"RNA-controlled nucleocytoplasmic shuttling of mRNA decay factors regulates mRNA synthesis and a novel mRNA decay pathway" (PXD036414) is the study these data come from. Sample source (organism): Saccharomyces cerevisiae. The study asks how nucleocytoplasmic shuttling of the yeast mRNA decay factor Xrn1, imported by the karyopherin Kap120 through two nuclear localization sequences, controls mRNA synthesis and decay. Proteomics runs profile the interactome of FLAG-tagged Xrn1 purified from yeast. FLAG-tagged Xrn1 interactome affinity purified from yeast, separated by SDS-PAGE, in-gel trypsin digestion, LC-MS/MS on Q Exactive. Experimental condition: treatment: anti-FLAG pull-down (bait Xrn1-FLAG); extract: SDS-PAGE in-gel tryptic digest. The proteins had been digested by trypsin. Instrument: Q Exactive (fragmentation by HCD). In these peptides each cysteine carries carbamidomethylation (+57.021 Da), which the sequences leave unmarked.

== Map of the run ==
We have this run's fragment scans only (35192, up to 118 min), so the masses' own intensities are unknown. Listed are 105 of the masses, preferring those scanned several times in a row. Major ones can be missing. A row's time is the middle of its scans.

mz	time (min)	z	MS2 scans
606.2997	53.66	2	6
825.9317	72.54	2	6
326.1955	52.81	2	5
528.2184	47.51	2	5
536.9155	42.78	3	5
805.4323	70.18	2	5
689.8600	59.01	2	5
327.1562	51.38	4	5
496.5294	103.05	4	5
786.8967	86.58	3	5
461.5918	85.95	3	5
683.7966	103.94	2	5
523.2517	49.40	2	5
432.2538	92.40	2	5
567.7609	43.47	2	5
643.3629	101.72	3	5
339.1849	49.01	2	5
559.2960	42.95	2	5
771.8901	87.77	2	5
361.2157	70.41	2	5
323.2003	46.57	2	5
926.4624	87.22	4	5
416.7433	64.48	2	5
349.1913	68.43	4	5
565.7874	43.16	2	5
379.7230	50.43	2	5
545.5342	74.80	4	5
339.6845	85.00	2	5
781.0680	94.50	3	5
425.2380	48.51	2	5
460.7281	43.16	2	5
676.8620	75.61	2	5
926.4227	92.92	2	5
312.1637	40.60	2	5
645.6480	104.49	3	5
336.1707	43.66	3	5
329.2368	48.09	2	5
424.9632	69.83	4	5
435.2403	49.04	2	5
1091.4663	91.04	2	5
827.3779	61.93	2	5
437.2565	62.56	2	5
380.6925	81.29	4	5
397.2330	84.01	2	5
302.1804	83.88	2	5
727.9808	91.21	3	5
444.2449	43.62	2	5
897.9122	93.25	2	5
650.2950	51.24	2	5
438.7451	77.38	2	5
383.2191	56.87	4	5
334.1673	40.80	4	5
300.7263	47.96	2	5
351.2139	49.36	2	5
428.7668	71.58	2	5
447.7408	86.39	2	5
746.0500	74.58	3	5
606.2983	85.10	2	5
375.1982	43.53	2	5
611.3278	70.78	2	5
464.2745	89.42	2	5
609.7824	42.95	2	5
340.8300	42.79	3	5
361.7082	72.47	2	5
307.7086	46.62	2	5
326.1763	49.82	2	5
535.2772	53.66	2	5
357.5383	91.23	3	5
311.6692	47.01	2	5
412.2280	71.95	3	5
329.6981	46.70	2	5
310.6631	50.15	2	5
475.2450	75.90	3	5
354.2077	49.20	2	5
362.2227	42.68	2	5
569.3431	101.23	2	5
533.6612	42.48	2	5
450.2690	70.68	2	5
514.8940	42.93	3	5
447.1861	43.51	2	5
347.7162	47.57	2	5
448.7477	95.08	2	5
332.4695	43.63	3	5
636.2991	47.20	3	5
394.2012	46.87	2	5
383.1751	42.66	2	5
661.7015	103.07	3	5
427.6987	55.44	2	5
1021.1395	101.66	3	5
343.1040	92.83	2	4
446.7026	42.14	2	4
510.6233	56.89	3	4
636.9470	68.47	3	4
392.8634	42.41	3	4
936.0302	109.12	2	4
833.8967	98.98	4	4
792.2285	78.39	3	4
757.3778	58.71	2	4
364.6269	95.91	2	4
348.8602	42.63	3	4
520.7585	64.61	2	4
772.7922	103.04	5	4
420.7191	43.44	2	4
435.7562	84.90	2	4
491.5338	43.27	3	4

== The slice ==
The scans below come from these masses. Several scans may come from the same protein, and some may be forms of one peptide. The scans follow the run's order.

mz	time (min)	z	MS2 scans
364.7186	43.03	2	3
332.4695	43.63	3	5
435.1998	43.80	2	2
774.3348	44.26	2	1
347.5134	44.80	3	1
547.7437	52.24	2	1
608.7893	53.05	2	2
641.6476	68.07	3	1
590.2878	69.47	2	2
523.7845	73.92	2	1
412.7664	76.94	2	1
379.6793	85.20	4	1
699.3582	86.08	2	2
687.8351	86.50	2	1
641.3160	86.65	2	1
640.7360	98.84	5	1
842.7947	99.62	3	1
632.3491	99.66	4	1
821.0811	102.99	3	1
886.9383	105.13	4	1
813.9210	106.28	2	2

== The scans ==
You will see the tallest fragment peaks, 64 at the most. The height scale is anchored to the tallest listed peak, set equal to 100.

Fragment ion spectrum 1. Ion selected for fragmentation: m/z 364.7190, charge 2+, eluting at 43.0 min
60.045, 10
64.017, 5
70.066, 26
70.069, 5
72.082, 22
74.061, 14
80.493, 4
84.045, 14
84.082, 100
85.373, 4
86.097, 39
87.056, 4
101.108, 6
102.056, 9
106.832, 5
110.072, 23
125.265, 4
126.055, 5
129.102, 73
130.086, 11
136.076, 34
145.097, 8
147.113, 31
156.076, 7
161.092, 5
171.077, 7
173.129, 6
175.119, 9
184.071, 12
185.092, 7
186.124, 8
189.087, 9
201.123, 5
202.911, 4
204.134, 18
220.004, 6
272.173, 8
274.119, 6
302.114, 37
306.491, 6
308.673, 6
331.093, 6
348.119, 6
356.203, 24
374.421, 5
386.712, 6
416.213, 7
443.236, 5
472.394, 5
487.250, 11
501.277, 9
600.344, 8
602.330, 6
Hits:
- KLAPDGK (firm, 98%)
Labelled peaks:
* 147.113 = y1+
* 204.134 = y2+
* 416.213 = y4+
* 487.250 = y5+
* 129.102 = y1-H2O+
* 130.086 = y1-NH3+
* 186.124 = y2-H2O+
* 101.108 = a1+
* 356.203 = precursor-NH3++
* 70.066 = imm P
* 84.082 = imm K-NH3
* 86.097 = imm L/I

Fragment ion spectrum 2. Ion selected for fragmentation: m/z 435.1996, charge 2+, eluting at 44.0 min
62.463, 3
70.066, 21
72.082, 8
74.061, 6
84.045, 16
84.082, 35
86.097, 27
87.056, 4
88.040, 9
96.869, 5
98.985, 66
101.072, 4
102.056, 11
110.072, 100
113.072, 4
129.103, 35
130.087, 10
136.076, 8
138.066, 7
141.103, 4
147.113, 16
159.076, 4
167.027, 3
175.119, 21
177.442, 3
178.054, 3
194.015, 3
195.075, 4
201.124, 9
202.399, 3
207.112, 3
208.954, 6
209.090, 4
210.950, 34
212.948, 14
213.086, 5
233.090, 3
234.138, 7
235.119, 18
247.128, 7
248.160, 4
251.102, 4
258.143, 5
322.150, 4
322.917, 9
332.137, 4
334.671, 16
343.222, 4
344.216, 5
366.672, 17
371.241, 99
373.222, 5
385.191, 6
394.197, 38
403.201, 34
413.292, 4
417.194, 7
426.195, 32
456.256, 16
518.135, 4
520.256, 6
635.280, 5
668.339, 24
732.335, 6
Hits:
- HPDM(+15.99)PTR (firm, 99%)
Labelled peaks:
* 175.119 = y1+
* 373.222 = y3+
* 520.256 = y4+
* 635.280 = y5+
* 732.335 = y6+
* 366.672 = y6++
* 235.119 = b2+
* 456.256 = y4-CH4SO+
* 668.339 = y6-CH4SO+
* 334.671 = y6-CH4SO++
* 332.137 = b3-H2O+
* 322.150 = a3+
* 403.201 = precursor-CH4SO++
* 426.195 = precursor-H2O++
* 70.066 = imm P
* 74.061 = imm T
* 88.040 = imm D
* 110.072 = imm H

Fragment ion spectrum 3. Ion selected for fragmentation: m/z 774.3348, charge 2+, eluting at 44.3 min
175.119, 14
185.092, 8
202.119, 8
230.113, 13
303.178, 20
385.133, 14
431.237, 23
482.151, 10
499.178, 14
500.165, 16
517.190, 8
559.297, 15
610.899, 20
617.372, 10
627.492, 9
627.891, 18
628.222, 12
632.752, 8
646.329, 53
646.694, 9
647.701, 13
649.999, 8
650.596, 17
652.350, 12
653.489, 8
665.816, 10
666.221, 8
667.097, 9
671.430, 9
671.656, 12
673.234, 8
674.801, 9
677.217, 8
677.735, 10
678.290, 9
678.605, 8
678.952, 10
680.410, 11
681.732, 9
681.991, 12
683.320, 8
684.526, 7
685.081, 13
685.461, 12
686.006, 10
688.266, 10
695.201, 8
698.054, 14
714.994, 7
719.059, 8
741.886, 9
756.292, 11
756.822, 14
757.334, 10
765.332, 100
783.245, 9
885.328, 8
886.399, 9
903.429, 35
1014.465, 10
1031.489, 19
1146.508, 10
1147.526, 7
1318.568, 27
Hits:
- QTGDDQQESQQQR (good, 90%)
Labelled peaks:
* 175.119 = y1+
* 303.178 = y2+
* 431.237 = y3+
* 559.297 = y4+
* 646.329 = y5+
* 903.429 = y7+
* 1031.489 = y8+
* 1146.508 = y9+
* 1318.568 = y11+
* 230.113 = b2+
* 517.190 = b5+
* 886.399 = y7-NH3+
* 1014.465 = y8-NH3+
* 385.133 = b4-NH3+
* 499.178 = b5-H2O+
* 500.165 = b5-NH3+
* 628.222 = b6-NH3+
* 885.328 = b8-NH3+
* 202.119 = a2+
* 765.332 = precursor-H2O++

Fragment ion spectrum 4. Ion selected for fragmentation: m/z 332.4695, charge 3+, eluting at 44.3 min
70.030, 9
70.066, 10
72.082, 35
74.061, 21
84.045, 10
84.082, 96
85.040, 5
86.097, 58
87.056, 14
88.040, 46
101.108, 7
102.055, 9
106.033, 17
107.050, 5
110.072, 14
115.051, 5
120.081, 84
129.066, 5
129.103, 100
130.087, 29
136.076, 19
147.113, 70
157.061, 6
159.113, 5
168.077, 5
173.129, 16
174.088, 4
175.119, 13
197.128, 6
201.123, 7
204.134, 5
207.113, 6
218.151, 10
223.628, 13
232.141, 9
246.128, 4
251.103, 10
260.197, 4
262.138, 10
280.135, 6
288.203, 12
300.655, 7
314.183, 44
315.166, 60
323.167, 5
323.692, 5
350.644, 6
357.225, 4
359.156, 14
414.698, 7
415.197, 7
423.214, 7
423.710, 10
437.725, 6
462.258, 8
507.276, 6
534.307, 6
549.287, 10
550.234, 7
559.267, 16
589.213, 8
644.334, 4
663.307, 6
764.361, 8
Hits: unknown

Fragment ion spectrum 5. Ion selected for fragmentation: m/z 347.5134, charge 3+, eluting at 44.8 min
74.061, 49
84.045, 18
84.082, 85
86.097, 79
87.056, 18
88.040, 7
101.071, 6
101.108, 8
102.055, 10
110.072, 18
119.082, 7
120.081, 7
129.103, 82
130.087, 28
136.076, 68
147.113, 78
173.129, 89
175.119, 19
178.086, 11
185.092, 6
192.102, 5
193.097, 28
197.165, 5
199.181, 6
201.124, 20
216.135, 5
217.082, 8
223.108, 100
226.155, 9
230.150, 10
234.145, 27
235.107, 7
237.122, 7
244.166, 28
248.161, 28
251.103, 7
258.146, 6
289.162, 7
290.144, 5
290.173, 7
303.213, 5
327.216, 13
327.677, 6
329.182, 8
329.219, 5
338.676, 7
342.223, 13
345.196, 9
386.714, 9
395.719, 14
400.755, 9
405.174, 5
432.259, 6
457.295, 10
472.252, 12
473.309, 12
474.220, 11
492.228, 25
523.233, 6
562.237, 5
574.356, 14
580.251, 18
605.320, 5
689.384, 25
Hits:
- SYTSRRDR (tentative, 50%)
- anything else (tentative, 50%)
Labelled peaks:
* 175.119 = y1+
* 290.144 = y2+
* 689.384 = y5+
* 345.196 = y5++
* 395.719 = y6++
* 251.103 = b2+
* 386.714 = y6-H2O++
* 223.108 = a2+
* 74.061 = imm T
* 88.040 = imm D
* 136.076 = imm Y

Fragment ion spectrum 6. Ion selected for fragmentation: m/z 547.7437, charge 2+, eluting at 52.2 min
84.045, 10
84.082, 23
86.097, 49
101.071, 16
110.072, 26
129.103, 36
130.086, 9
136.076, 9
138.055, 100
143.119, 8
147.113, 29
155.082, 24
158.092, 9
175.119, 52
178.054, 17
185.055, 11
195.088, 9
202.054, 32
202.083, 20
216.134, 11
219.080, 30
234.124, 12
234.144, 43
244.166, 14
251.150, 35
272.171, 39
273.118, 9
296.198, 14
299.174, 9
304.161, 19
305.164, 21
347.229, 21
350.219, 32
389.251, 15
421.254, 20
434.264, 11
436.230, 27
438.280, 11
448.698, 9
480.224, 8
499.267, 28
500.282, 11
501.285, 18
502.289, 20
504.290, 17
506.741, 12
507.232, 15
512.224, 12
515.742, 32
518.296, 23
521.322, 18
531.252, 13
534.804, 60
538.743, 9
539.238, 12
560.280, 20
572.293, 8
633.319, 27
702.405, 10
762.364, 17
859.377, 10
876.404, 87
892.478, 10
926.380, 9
Hits:
- AM(+15.99)NEDETLR (firm, 99%)
Labelled peaks:
* 175.119 = y1+
* 389.251 = y3+
* 518.296 = y4+
* 633.319 = y5+
* 762.364 = y6+
* 876.404 = y7+
* 512.224 = y8++
* 219.080 = b2+
* 158.092 = y1-NH3+
* 500.282 = y4-H2O+
* 859.377 = y7-NH3+
* 480.224 = y8-CH4SO++
* 155.082 = b2-CH4SO+
* 515.742 = precursor-CH4SO++
* 538.743 = precursor-H2O++
* 84.045 = imm E-H2O
* 86.097 = imm L/I

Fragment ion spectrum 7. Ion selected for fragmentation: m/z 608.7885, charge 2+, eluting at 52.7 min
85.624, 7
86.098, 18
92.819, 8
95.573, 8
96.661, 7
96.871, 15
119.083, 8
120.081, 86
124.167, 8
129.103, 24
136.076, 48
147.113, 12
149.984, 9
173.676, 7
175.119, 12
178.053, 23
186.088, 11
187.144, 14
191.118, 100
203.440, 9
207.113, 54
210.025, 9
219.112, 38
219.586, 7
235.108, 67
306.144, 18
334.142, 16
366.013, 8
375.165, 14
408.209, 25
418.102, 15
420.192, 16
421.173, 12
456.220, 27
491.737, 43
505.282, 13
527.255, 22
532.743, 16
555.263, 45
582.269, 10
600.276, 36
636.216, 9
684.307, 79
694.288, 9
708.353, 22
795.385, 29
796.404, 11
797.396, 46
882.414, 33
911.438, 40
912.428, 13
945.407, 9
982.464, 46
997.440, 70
Hits:
- AFSDFAAICSK (speculative, 25%)
- anything else (fair, 75%)
Labelled peaks:
* 147.113 = y1+
* 796.404 = y7+
* 911.438 = y8+
* 456.220 = y8++
* 219.112 = b2+
* 306.144 = b3+
* 421.173 = b4+
* 129.103 = y1-H2O+
* 191.118 = a2+
* 600.276 = precursor-NH3++
* 86.098 = imm L/I
* 120.081 = imm F
Another precursor seems to contribute: AFDSSSNVSSSK, 2+, precursor 608.28. Ions: b3+ 334.142, y4+ 408.209, y7+ 708.353, y8+ 795.385, y9+ 882.414, y10+ 997.440

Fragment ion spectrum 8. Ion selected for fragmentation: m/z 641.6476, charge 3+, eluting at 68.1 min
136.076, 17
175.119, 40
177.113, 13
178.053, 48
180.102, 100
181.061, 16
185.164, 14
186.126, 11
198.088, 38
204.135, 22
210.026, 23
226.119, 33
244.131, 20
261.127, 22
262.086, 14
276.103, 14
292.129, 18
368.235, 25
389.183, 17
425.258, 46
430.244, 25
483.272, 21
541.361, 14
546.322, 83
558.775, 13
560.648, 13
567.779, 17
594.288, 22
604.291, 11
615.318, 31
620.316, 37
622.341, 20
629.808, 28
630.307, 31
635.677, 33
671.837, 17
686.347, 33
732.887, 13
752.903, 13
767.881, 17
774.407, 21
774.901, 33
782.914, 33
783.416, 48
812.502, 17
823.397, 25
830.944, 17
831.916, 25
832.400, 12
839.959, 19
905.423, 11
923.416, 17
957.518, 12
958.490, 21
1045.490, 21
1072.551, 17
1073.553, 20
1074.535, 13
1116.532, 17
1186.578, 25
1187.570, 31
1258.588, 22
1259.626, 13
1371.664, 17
Hits:
- IM(+15.99)QYIAAASNSHSESIGK (firm, 99%)
Labelled peaks:
* 204.135 = y2+
* 620.316 = y6+
* 1045.490 = y10+
* 1116.532 = y11+
* 558.775 = y11++
* 1187.570 = y12+
* 594.288 = y12++
* 1258.588 = y13+
* 629.808 = y13++
* 686.347 = y14++
* 767.881 = y15++
* 831.916 = y16++
* 905.423 = y17++
* 261.127 = b2+
* 389.183 = b3+
* 186.126 = y2-H2O+
* 823.397 = y16-NH3++
* 136.076 = imm Y
* 630.307 = y13++ isotope

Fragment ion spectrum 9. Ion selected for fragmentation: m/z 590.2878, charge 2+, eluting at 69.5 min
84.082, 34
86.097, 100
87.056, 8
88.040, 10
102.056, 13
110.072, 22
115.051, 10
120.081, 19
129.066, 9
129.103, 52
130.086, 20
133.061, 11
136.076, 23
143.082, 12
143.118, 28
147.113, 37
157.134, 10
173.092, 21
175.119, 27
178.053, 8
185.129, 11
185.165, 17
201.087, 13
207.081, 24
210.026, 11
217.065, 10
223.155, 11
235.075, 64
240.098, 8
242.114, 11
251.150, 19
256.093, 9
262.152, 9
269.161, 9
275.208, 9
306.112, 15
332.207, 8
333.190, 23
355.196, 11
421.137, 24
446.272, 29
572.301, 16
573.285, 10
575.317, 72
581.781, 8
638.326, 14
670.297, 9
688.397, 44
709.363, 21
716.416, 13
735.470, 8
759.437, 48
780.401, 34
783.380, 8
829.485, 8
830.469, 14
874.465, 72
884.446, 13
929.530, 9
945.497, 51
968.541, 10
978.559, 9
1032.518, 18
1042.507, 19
Hits:
- M(+15.99)SADAIEIASR (firm, 99%)
Labelled peaks:
* 175.119 = y1+
* 262.152 = y2+
* 333.190 = y3+
* 446.272 = y4+
* 575.317 = y5+
* 688.397 = y6+
* 759.437 = y7+
* 874.465 = y8+
* 945.497 = y9+
* 1032.518 = y10+
* 235.075 = b2+
* 306.112 = b3+
* 421.137 = b4+
* 217.065 = b2-H2O+
* 242.114 = b3-CH4SO+
* 207.081 = a2+
* 581.781 = precursor-NH3++
* 157.134 = AI-CO internal
* 185.129 = AI internal
* 86.097 = imm L/I
* 88.040 = imm D
* 102.056 = imm E

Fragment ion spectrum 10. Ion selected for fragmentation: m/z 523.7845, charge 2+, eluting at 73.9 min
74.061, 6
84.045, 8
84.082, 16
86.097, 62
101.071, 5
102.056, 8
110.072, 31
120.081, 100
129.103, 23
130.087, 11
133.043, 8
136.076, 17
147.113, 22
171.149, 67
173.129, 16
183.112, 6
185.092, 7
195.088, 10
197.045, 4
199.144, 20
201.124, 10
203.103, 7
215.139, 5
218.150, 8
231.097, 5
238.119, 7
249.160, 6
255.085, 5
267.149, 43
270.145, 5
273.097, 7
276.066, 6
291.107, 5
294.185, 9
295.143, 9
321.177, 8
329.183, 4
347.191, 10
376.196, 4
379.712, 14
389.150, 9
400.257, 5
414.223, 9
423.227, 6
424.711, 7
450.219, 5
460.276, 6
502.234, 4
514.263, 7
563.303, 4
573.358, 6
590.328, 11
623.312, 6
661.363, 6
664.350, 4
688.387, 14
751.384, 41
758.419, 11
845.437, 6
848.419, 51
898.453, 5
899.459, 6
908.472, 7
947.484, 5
Hits:
- VVCDLIEAK (firm, 99%)
Labelled peaks:
* 147.113 = y1+
* 218.150 = y2+
* 347.191 = y3+
* 460.276 = y4+
* 573.358 = y5+
* 688.387 = y6+
* 848.419 = y7+
* 424.711 = y7++
* 947.484 = y8+
* 199.144 = b2+
* 129.103 = y1-H2O+
* 130.087 = y1-NH3+
* 201.124 = y2-NH3+
* 329.183 = y3-H2O+
* 171.149 = a2+
* 389.150 = CDL internal
* 502.234 = CDLI internal
* 84.045 = imm E-H2O
* 84.082 = imm K-NH3
* 86.097 = imm L/I
* 102.056 = imm E
* 133.043 = imm C(cam)
Another precursor seems to contribute: LSSPATLNSR, 2+, precursor 523.29. Ions: y3+ 376.196, y5+ 590.328, y6+ 661.363, y7+ 758.419

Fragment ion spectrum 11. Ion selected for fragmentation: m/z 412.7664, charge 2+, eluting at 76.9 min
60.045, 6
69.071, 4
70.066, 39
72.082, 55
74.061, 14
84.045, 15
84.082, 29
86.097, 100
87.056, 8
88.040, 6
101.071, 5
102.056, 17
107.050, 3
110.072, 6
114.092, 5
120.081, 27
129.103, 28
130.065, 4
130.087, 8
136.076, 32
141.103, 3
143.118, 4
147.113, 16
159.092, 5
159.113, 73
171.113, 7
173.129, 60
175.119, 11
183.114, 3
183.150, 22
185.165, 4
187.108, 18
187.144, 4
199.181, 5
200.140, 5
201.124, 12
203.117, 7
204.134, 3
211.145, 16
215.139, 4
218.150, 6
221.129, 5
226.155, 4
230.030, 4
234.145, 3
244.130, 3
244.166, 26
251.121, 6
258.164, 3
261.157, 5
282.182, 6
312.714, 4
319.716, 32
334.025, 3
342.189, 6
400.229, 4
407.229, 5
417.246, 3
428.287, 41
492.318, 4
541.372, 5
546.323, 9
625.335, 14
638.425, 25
Hits:
- SVPLPLAK (firm, 98%)
Labelled peaks:
* 147.113 = y1+
* 218.150 = y2+
* 428.287 = y4+
* 541.372 = y5+
* 638.425 = y6+
* 319.716 = y6++
* 187.108 = b2+
* 129.103 = y1-H2O+
* 130.087 = y1-NH3+
* 200.140 = y2-H2O+
* 201.124 = y2-NH3+
* 60.045 = a1+
* 159.113 = a2+
* 183.150 = PL-CO internal
* 211.145 = PL internal
* 282.182 = PLA internal
* 492.318 = PLPLA internal
* 70.066 = imm P
* 72.082 = imm V
* 84.082 = imm K-NH3
* 86.097 = imm L/I

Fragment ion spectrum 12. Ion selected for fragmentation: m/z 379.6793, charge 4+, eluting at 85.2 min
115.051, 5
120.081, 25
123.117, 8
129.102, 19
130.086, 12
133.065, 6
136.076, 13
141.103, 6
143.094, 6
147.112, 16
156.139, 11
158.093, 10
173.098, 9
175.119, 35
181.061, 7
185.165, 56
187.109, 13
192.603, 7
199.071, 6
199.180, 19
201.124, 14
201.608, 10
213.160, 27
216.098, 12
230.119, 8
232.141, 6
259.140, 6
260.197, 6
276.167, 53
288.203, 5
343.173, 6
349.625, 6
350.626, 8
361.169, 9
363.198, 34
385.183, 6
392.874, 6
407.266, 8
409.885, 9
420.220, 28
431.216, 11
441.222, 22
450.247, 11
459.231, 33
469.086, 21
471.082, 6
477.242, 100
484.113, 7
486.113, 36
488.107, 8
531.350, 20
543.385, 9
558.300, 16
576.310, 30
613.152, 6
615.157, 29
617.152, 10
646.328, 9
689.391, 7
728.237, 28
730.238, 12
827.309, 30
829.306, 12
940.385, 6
Hits: none found

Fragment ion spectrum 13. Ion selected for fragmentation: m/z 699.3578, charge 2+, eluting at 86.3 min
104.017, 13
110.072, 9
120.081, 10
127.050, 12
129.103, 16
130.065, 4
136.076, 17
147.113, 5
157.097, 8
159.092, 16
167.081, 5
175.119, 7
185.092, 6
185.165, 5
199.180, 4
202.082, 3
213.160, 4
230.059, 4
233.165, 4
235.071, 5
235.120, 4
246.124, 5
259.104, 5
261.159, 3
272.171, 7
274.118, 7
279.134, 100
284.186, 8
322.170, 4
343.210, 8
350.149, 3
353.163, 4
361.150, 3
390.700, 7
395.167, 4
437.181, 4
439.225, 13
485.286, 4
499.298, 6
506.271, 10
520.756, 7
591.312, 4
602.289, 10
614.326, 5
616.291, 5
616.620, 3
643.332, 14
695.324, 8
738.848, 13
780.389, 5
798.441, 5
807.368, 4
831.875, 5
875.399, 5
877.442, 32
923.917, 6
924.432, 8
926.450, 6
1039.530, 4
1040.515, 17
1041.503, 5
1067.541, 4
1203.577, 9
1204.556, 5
Hits:
- NSGVLYDSLVSSR selected as M+1 (tentative, 45%)
- anything else (tentative, 55%)
Labelled peaks:
* 175.119 = y1+
* 926.450 = y8+
* 1039.530 = y9+
* 202.082 = b2+
* 259.104 = b3+
* 136.076 = imm Y

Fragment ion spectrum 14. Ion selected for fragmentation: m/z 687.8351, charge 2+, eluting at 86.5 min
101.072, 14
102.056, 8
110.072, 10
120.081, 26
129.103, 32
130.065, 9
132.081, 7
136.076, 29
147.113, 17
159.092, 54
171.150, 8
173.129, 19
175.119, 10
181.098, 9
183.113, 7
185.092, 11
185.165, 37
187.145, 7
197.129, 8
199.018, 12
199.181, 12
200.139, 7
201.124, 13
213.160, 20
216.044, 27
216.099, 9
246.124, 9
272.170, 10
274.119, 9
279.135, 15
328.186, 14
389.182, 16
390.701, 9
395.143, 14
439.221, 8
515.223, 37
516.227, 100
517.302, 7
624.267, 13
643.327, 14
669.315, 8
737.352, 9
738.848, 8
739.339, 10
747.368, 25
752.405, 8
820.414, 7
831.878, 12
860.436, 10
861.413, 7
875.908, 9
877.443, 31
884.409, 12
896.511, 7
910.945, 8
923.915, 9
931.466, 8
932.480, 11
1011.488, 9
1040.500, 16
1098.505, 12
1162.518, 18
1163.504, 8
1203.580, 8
Hits:
- LVDYFISNEM(+15.99)K (firm, 99%)
Labelled peaks:
* 147.113 = y1+
* 624.267 = y5+
* 737.352 = y6+
* 884.409 = y7+
* 1162.518 = y9+
* 213.160 = b2+
* 328.186 = b3+
* 129.103 = y1-H2O+
* 1098.505 = y9-CH4SO+
* 820.414 = b7-H2O+
* 185.165 = a2+
* 102.056 = imm E
* 120.081 = imm F
* 136.076 = imm Y

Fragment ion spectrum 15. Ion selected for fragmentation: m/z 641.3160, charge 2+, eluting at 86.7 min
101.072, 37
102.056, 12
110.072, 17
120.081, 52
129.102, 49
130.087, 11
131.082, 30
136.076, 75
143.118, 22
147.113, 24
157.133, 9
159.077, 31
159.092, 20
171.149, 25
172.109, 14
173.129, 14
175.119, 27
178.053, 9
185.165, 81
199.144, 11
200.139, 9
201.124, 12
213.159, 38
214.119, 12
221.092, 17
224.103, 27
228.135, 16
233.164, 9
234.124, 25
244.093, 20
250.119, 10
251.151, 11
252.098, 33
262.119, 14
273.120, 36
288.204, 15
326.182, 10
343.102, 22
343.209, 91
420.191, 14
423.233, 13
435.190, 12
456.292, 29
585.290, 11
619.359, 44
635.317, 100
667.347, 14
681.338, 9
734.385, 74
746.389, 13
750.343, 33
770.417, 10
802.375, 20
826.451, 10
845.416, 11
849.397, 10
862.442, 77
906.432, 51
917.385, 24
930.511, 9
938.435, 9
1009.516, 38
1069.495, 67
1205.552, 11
Hits:
- SANFQDYLPAR (firm, 99%)
Labelled peaks:
* 175.119 = y1+
* 343.209 = y3+
* 456.292 = y4+
* 619.359 = y5+
* 734.385 = y6+
* 862.442 = y7+
* 1009.516 = y8+
* 159.077 = b2+
* 273.120 = b3+
* 420.191 = b4+
* 326.182 = y3-NH3+
* 845.416 = y7-NH3+
* 131.082 = a2+
* 101.072 = imm Q
* 120.081 = imm F
* 136.076 = imm Y

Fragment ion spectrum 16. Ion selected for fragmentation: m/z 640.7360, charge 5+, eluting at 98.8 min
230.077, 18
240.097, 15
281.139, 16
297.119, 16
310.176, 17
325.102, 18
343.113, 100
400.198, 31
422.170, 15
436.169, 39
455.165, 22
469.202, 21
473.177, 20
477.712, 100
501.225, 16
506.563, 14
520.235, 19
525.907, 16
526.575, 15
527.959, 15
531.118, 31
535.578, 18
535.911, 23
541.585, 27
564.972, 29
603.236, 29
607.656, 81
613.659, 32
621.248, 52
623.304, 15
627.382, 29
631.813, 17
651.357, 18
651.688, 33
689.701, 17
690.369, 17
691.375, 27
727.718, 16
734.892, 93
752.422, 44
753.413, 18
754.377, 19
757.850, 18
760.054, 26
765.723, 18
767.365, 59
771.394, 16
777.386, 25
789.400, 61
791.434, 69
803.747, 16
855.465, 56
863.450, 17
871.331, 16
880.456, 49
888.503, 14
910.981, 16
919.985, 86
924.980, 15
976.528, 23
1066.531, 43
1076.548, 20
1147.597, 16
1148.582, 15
Hits: no peptide assigned

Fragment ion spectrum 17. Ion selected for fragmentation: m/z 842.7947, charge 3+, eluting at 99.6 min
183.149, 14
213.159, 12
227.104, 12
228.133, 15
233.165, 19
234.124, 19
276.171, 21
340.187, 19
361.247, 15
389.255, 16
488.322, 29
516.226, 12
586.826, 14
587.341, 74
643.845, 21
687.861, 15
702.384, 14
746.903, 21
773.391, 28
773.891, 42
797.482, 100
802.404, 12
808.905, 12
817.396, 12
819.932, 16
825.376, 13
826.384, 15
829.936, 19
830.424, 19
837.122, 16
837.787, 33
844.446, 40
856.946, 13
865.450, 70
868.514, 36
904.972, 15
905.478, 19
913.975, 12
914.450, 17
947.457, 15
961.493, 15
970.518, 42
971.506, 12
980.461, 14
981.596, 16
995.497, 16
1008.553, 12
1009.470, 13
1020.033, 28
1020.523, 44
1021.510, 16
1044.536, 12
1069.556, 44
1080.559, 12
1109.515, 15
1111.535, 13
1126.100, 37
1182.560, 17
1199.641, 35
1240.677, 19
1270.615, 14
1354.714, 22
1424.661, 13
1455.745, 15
Hits:
- KFIVTEGIFHNSGDLAPLPELTK (firm, 99%)
Labelled peaks:
* 361.247 = y3+
* 587.341 = y5+
* 797.482 = y7+
* 868.514 = y8+
* 981.596 = y9+
* 1240.677 = y12+
* 1354.714 = y13+
* 819.932 = y15++
* 904.972 = y17++
* 1020.033 = y19++
* 1069.556 = y20++
* 1126.100 = y21++
* 1199.641 = y22++
* 276.171 = b2+
* 389.255 = b3+
* 488.322 = b4+
* 586.826 = b10++
* 643.845 = b11++
* 773.391 = b14++
* 829.936 = b15++
* 865.450 = b16++
* 913.975 = b17++
* 970.518 = b18++
* 856.946 = b16-NH3++
* 837.122 = precursor-NH3+++
* 213.159 = IV internal
* 227.104 = PE internal
* 340.187 = LPE internal
* 773.891 = b14++ isotope
* 905.478 = y17++ isotope

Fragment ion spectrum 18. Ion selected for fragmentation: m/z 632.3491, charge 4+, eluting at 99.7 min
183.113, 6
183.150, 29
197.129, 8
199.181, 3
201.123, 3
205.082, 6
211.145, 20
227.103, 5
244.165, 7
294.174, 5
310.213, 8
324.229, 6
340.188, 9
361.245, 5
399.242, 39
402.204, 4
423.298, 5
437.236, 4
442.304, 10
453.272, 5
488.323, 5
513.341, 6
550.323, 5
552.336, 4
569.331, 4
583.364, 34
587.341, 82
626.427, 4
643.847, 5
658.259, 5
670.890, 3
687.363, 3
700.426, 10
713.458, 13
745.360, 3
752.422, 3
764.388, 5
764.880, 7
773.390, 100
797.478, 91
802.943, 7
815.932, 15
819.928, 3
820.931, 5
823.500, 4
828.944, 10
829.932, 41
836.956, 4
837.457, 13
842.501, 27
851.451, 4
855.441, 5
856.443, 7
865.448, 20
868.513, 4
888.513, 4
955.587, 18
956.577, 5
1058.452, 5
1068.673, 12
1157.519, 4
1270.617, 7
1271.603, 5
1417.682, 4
The same neutral mass as scan 17, in a different charge state and at about the same time. Recurring here: that scan's b14++, b15++, b16++, y3+, y5+, y7+, y8+ and y15++.
Hits:
- KFIVTEGIFHNSGDLAPLPELTK (good, 90%)
Labelled peaks:
* 361.245 = y3+
* 587.341 = y5+
* 294.174 = y5++
* 700.426 = y6+
* 797.478 = y7+
* 399.242 = y7++
* 868.513 = y8+
* 819.928 = y15++
* 488.323 = b4+
* 888.513 = b8+
* 643.847 = b11++
* 687.363 = b12++
* 773.390 = b14++
* 829.932 = b15++
* 865.448 = b16++
* 569.331 = y5-H2O+
* 764.388 = b14-H2O++
* 764.880 = b14-NH3++
* 820.931 = b15-H2O++
* 856.443 = b16-H2O++
* 183.113 = VT-H2O internal
* 183.150 = PL-CO internal
* 201.123 = VT internal
* 211.145 = PL internal
* 227.103 = PE internal
* 340.188 = LPE internal
* 453.272 = LPEL internal
* 550.323 = PLPEL internal
Another precursor seems to contribute: VPLIESLAPVVK, 2+, precursor 632.90. Ions: b2+ 197.129, b3+ 310.213, b4+ 423.298, y4+ 442.304, y5+ 513.341, b5+ 552.336, y6+ 626.427, y7+ 713.458, y8+ 842.501, y9+ 955.587, y10+ 1068.673

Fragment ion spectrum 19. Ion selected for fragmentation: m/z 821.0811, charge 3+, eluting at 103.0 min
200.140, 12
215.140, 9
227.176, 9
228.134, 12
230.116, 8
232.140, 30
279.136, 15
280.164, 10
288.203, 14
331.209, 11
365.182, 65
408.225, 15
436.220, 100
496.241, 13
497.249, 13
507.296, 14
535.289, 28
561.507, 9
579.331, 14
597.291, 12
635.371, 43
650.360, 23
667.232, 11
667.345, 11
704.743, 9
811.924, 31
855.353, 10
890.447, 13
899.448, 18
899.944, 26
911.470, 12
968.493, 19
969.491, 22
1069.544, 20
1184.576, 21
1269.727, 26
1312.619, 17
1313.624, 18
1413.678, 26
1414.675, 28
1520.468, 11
Hits: not identified

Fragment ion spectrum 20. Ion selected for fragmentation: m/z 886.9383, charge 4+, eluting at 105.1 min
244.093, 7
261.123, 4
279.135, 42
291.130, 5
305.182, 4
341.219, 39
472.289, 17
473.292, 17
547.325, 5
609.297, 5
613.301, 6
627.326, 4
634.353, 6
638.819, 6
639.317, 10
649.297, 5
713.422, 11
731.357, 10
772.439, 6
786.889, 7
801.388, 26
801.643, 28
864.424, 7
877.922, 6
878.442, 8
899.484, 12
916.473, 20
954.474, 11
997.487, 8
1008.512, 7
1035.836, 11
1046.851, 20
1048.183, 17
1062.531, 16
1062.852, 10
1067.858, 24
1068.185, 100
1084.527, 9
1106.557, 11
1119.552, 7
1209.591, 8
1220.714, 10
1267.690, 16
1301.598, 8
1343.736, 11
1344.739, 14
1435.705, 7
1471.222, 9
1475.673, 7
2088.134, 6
Hits: unassigned

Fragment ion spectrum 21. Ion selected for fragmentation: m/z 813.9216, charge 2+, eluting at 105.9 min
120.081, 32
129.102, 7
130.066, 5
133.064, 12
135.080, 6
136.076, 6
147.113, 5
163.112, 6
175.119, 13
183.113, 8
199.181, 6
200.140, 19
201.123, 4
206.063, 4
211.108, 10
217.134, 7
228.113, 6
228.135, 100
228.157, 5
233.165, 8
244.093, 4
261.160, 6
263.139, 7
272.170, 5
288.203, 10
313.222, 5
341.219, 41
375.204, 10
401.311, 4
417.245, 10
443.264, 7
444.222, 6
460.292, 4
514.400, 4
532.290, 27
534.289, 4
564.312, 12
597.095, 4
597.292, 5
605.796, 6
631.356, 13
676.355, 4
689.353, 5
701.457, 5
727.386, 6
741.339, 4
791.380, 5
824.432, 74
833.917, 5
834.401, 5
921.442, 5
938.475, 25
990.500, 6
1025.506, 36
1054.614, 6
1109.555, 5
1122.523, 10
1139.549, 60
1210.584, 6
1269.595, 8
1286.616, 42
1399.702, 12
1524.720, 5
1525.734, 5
Hits:
- LNLFNSNPYFELR (firm, 99%)
Labelled peaks:
* 175.119 = y1+
* 288.203 = y2+
* 417.245 = y3+
* 564.312 = y4+
* 824.432 = y6+
* 938.475 = y7+
* 1025.506 = y8+
* 1139.549 = y9+
* 1286.616 = y10+
* 1399.702 = y11+
* 228.135 = b2+
* 341.219 = b3+
* 1210.584 = b10+
* 921.442 = y7-NH3+
* 1122.523 = y9-NH3+
* 1269.595 = y10-NH3+
* 211.108 = b2-NH3+
* 200.140 = a2+
* 313.222 = a3+
* 233.165 = LF-CO internal
* 261.160 = LF internal
* 375.204 = NLF internal
* 120.081 = imm F
* 136.076 = imm Y

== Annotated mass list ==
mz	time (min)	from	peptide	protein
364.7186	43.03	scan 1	KLAPDGK	TIF4631 (or a close relative)
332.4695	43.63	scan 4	unknown	-
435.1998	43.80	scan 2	HPDM(+15.99)PTR	CCT6
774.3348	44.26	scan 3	QTGDDQQESQQQR	TIF4631
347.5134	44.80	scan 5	SYTSRRDR (only a guess)	TIF4631, if the peptide is right
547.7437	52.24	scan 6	AM(+15.99)NEDETLR	ORC1
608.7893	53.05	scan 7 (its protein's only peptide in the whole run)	AFSDFAAICSK (only a guess)	CHS7, if the peptide is right (rests on one peptide)
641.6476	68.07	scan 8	IM(+15.99)QYIAAASNSHSESIGK	MYO3
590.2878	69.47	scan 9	M(+15.99)SADAIEIASR	ORC1
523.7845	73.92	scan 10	VVCDLIEAK	MYO3
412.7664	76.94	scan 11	SVPLPLAK	UBP10
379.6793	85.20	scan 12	unknown	-
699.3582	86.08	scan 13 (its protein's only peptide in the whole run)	NSGVLYDSLVSSR selected as M+1 (only a guess)	SWC3, if the peptide is right (rests on one peptide)
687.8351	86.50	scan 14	LVDYFISNEM(+15.99)K	MBP1
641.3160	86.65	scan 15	SANFQDYLPAR	ORC1
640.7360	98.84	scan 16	unknown	-
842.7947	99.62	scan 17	KFIVTEGIFHNSGDLAPLPELTK	LCB1
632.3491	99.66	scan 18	KFIVTEGIFHNSGDLAPLPELTK	LCB1
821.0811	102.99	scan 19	unknown	-
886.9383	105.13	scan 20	unknown	-
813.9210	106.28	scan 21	LNLFNSNPYFELR	MYO3

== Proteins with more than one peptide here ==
- Scans 1 and 3: 2 peptides of Eukaryotic initiation factor 4F subunit p150 (TIF4631, P39935). These scans cover residues 22-34 and 591-597 of its 952 residues. 1 of the peptides could also come from a close relative. Scan 5 may belong here too.
- Scans 6, 9 and 15: 3 peptides of Origin recognition complex subunit 1 (ORC1, P54784). These scans cover residues 442-452, 684-694 and 904-912 of its 914 residues.
- Scans 8, 10 and 21: 3 peptides of Myosin-3 (MYO3, P36006). These scans cover residues 142-159, 466-474 and 505-517 of its 1272 residues.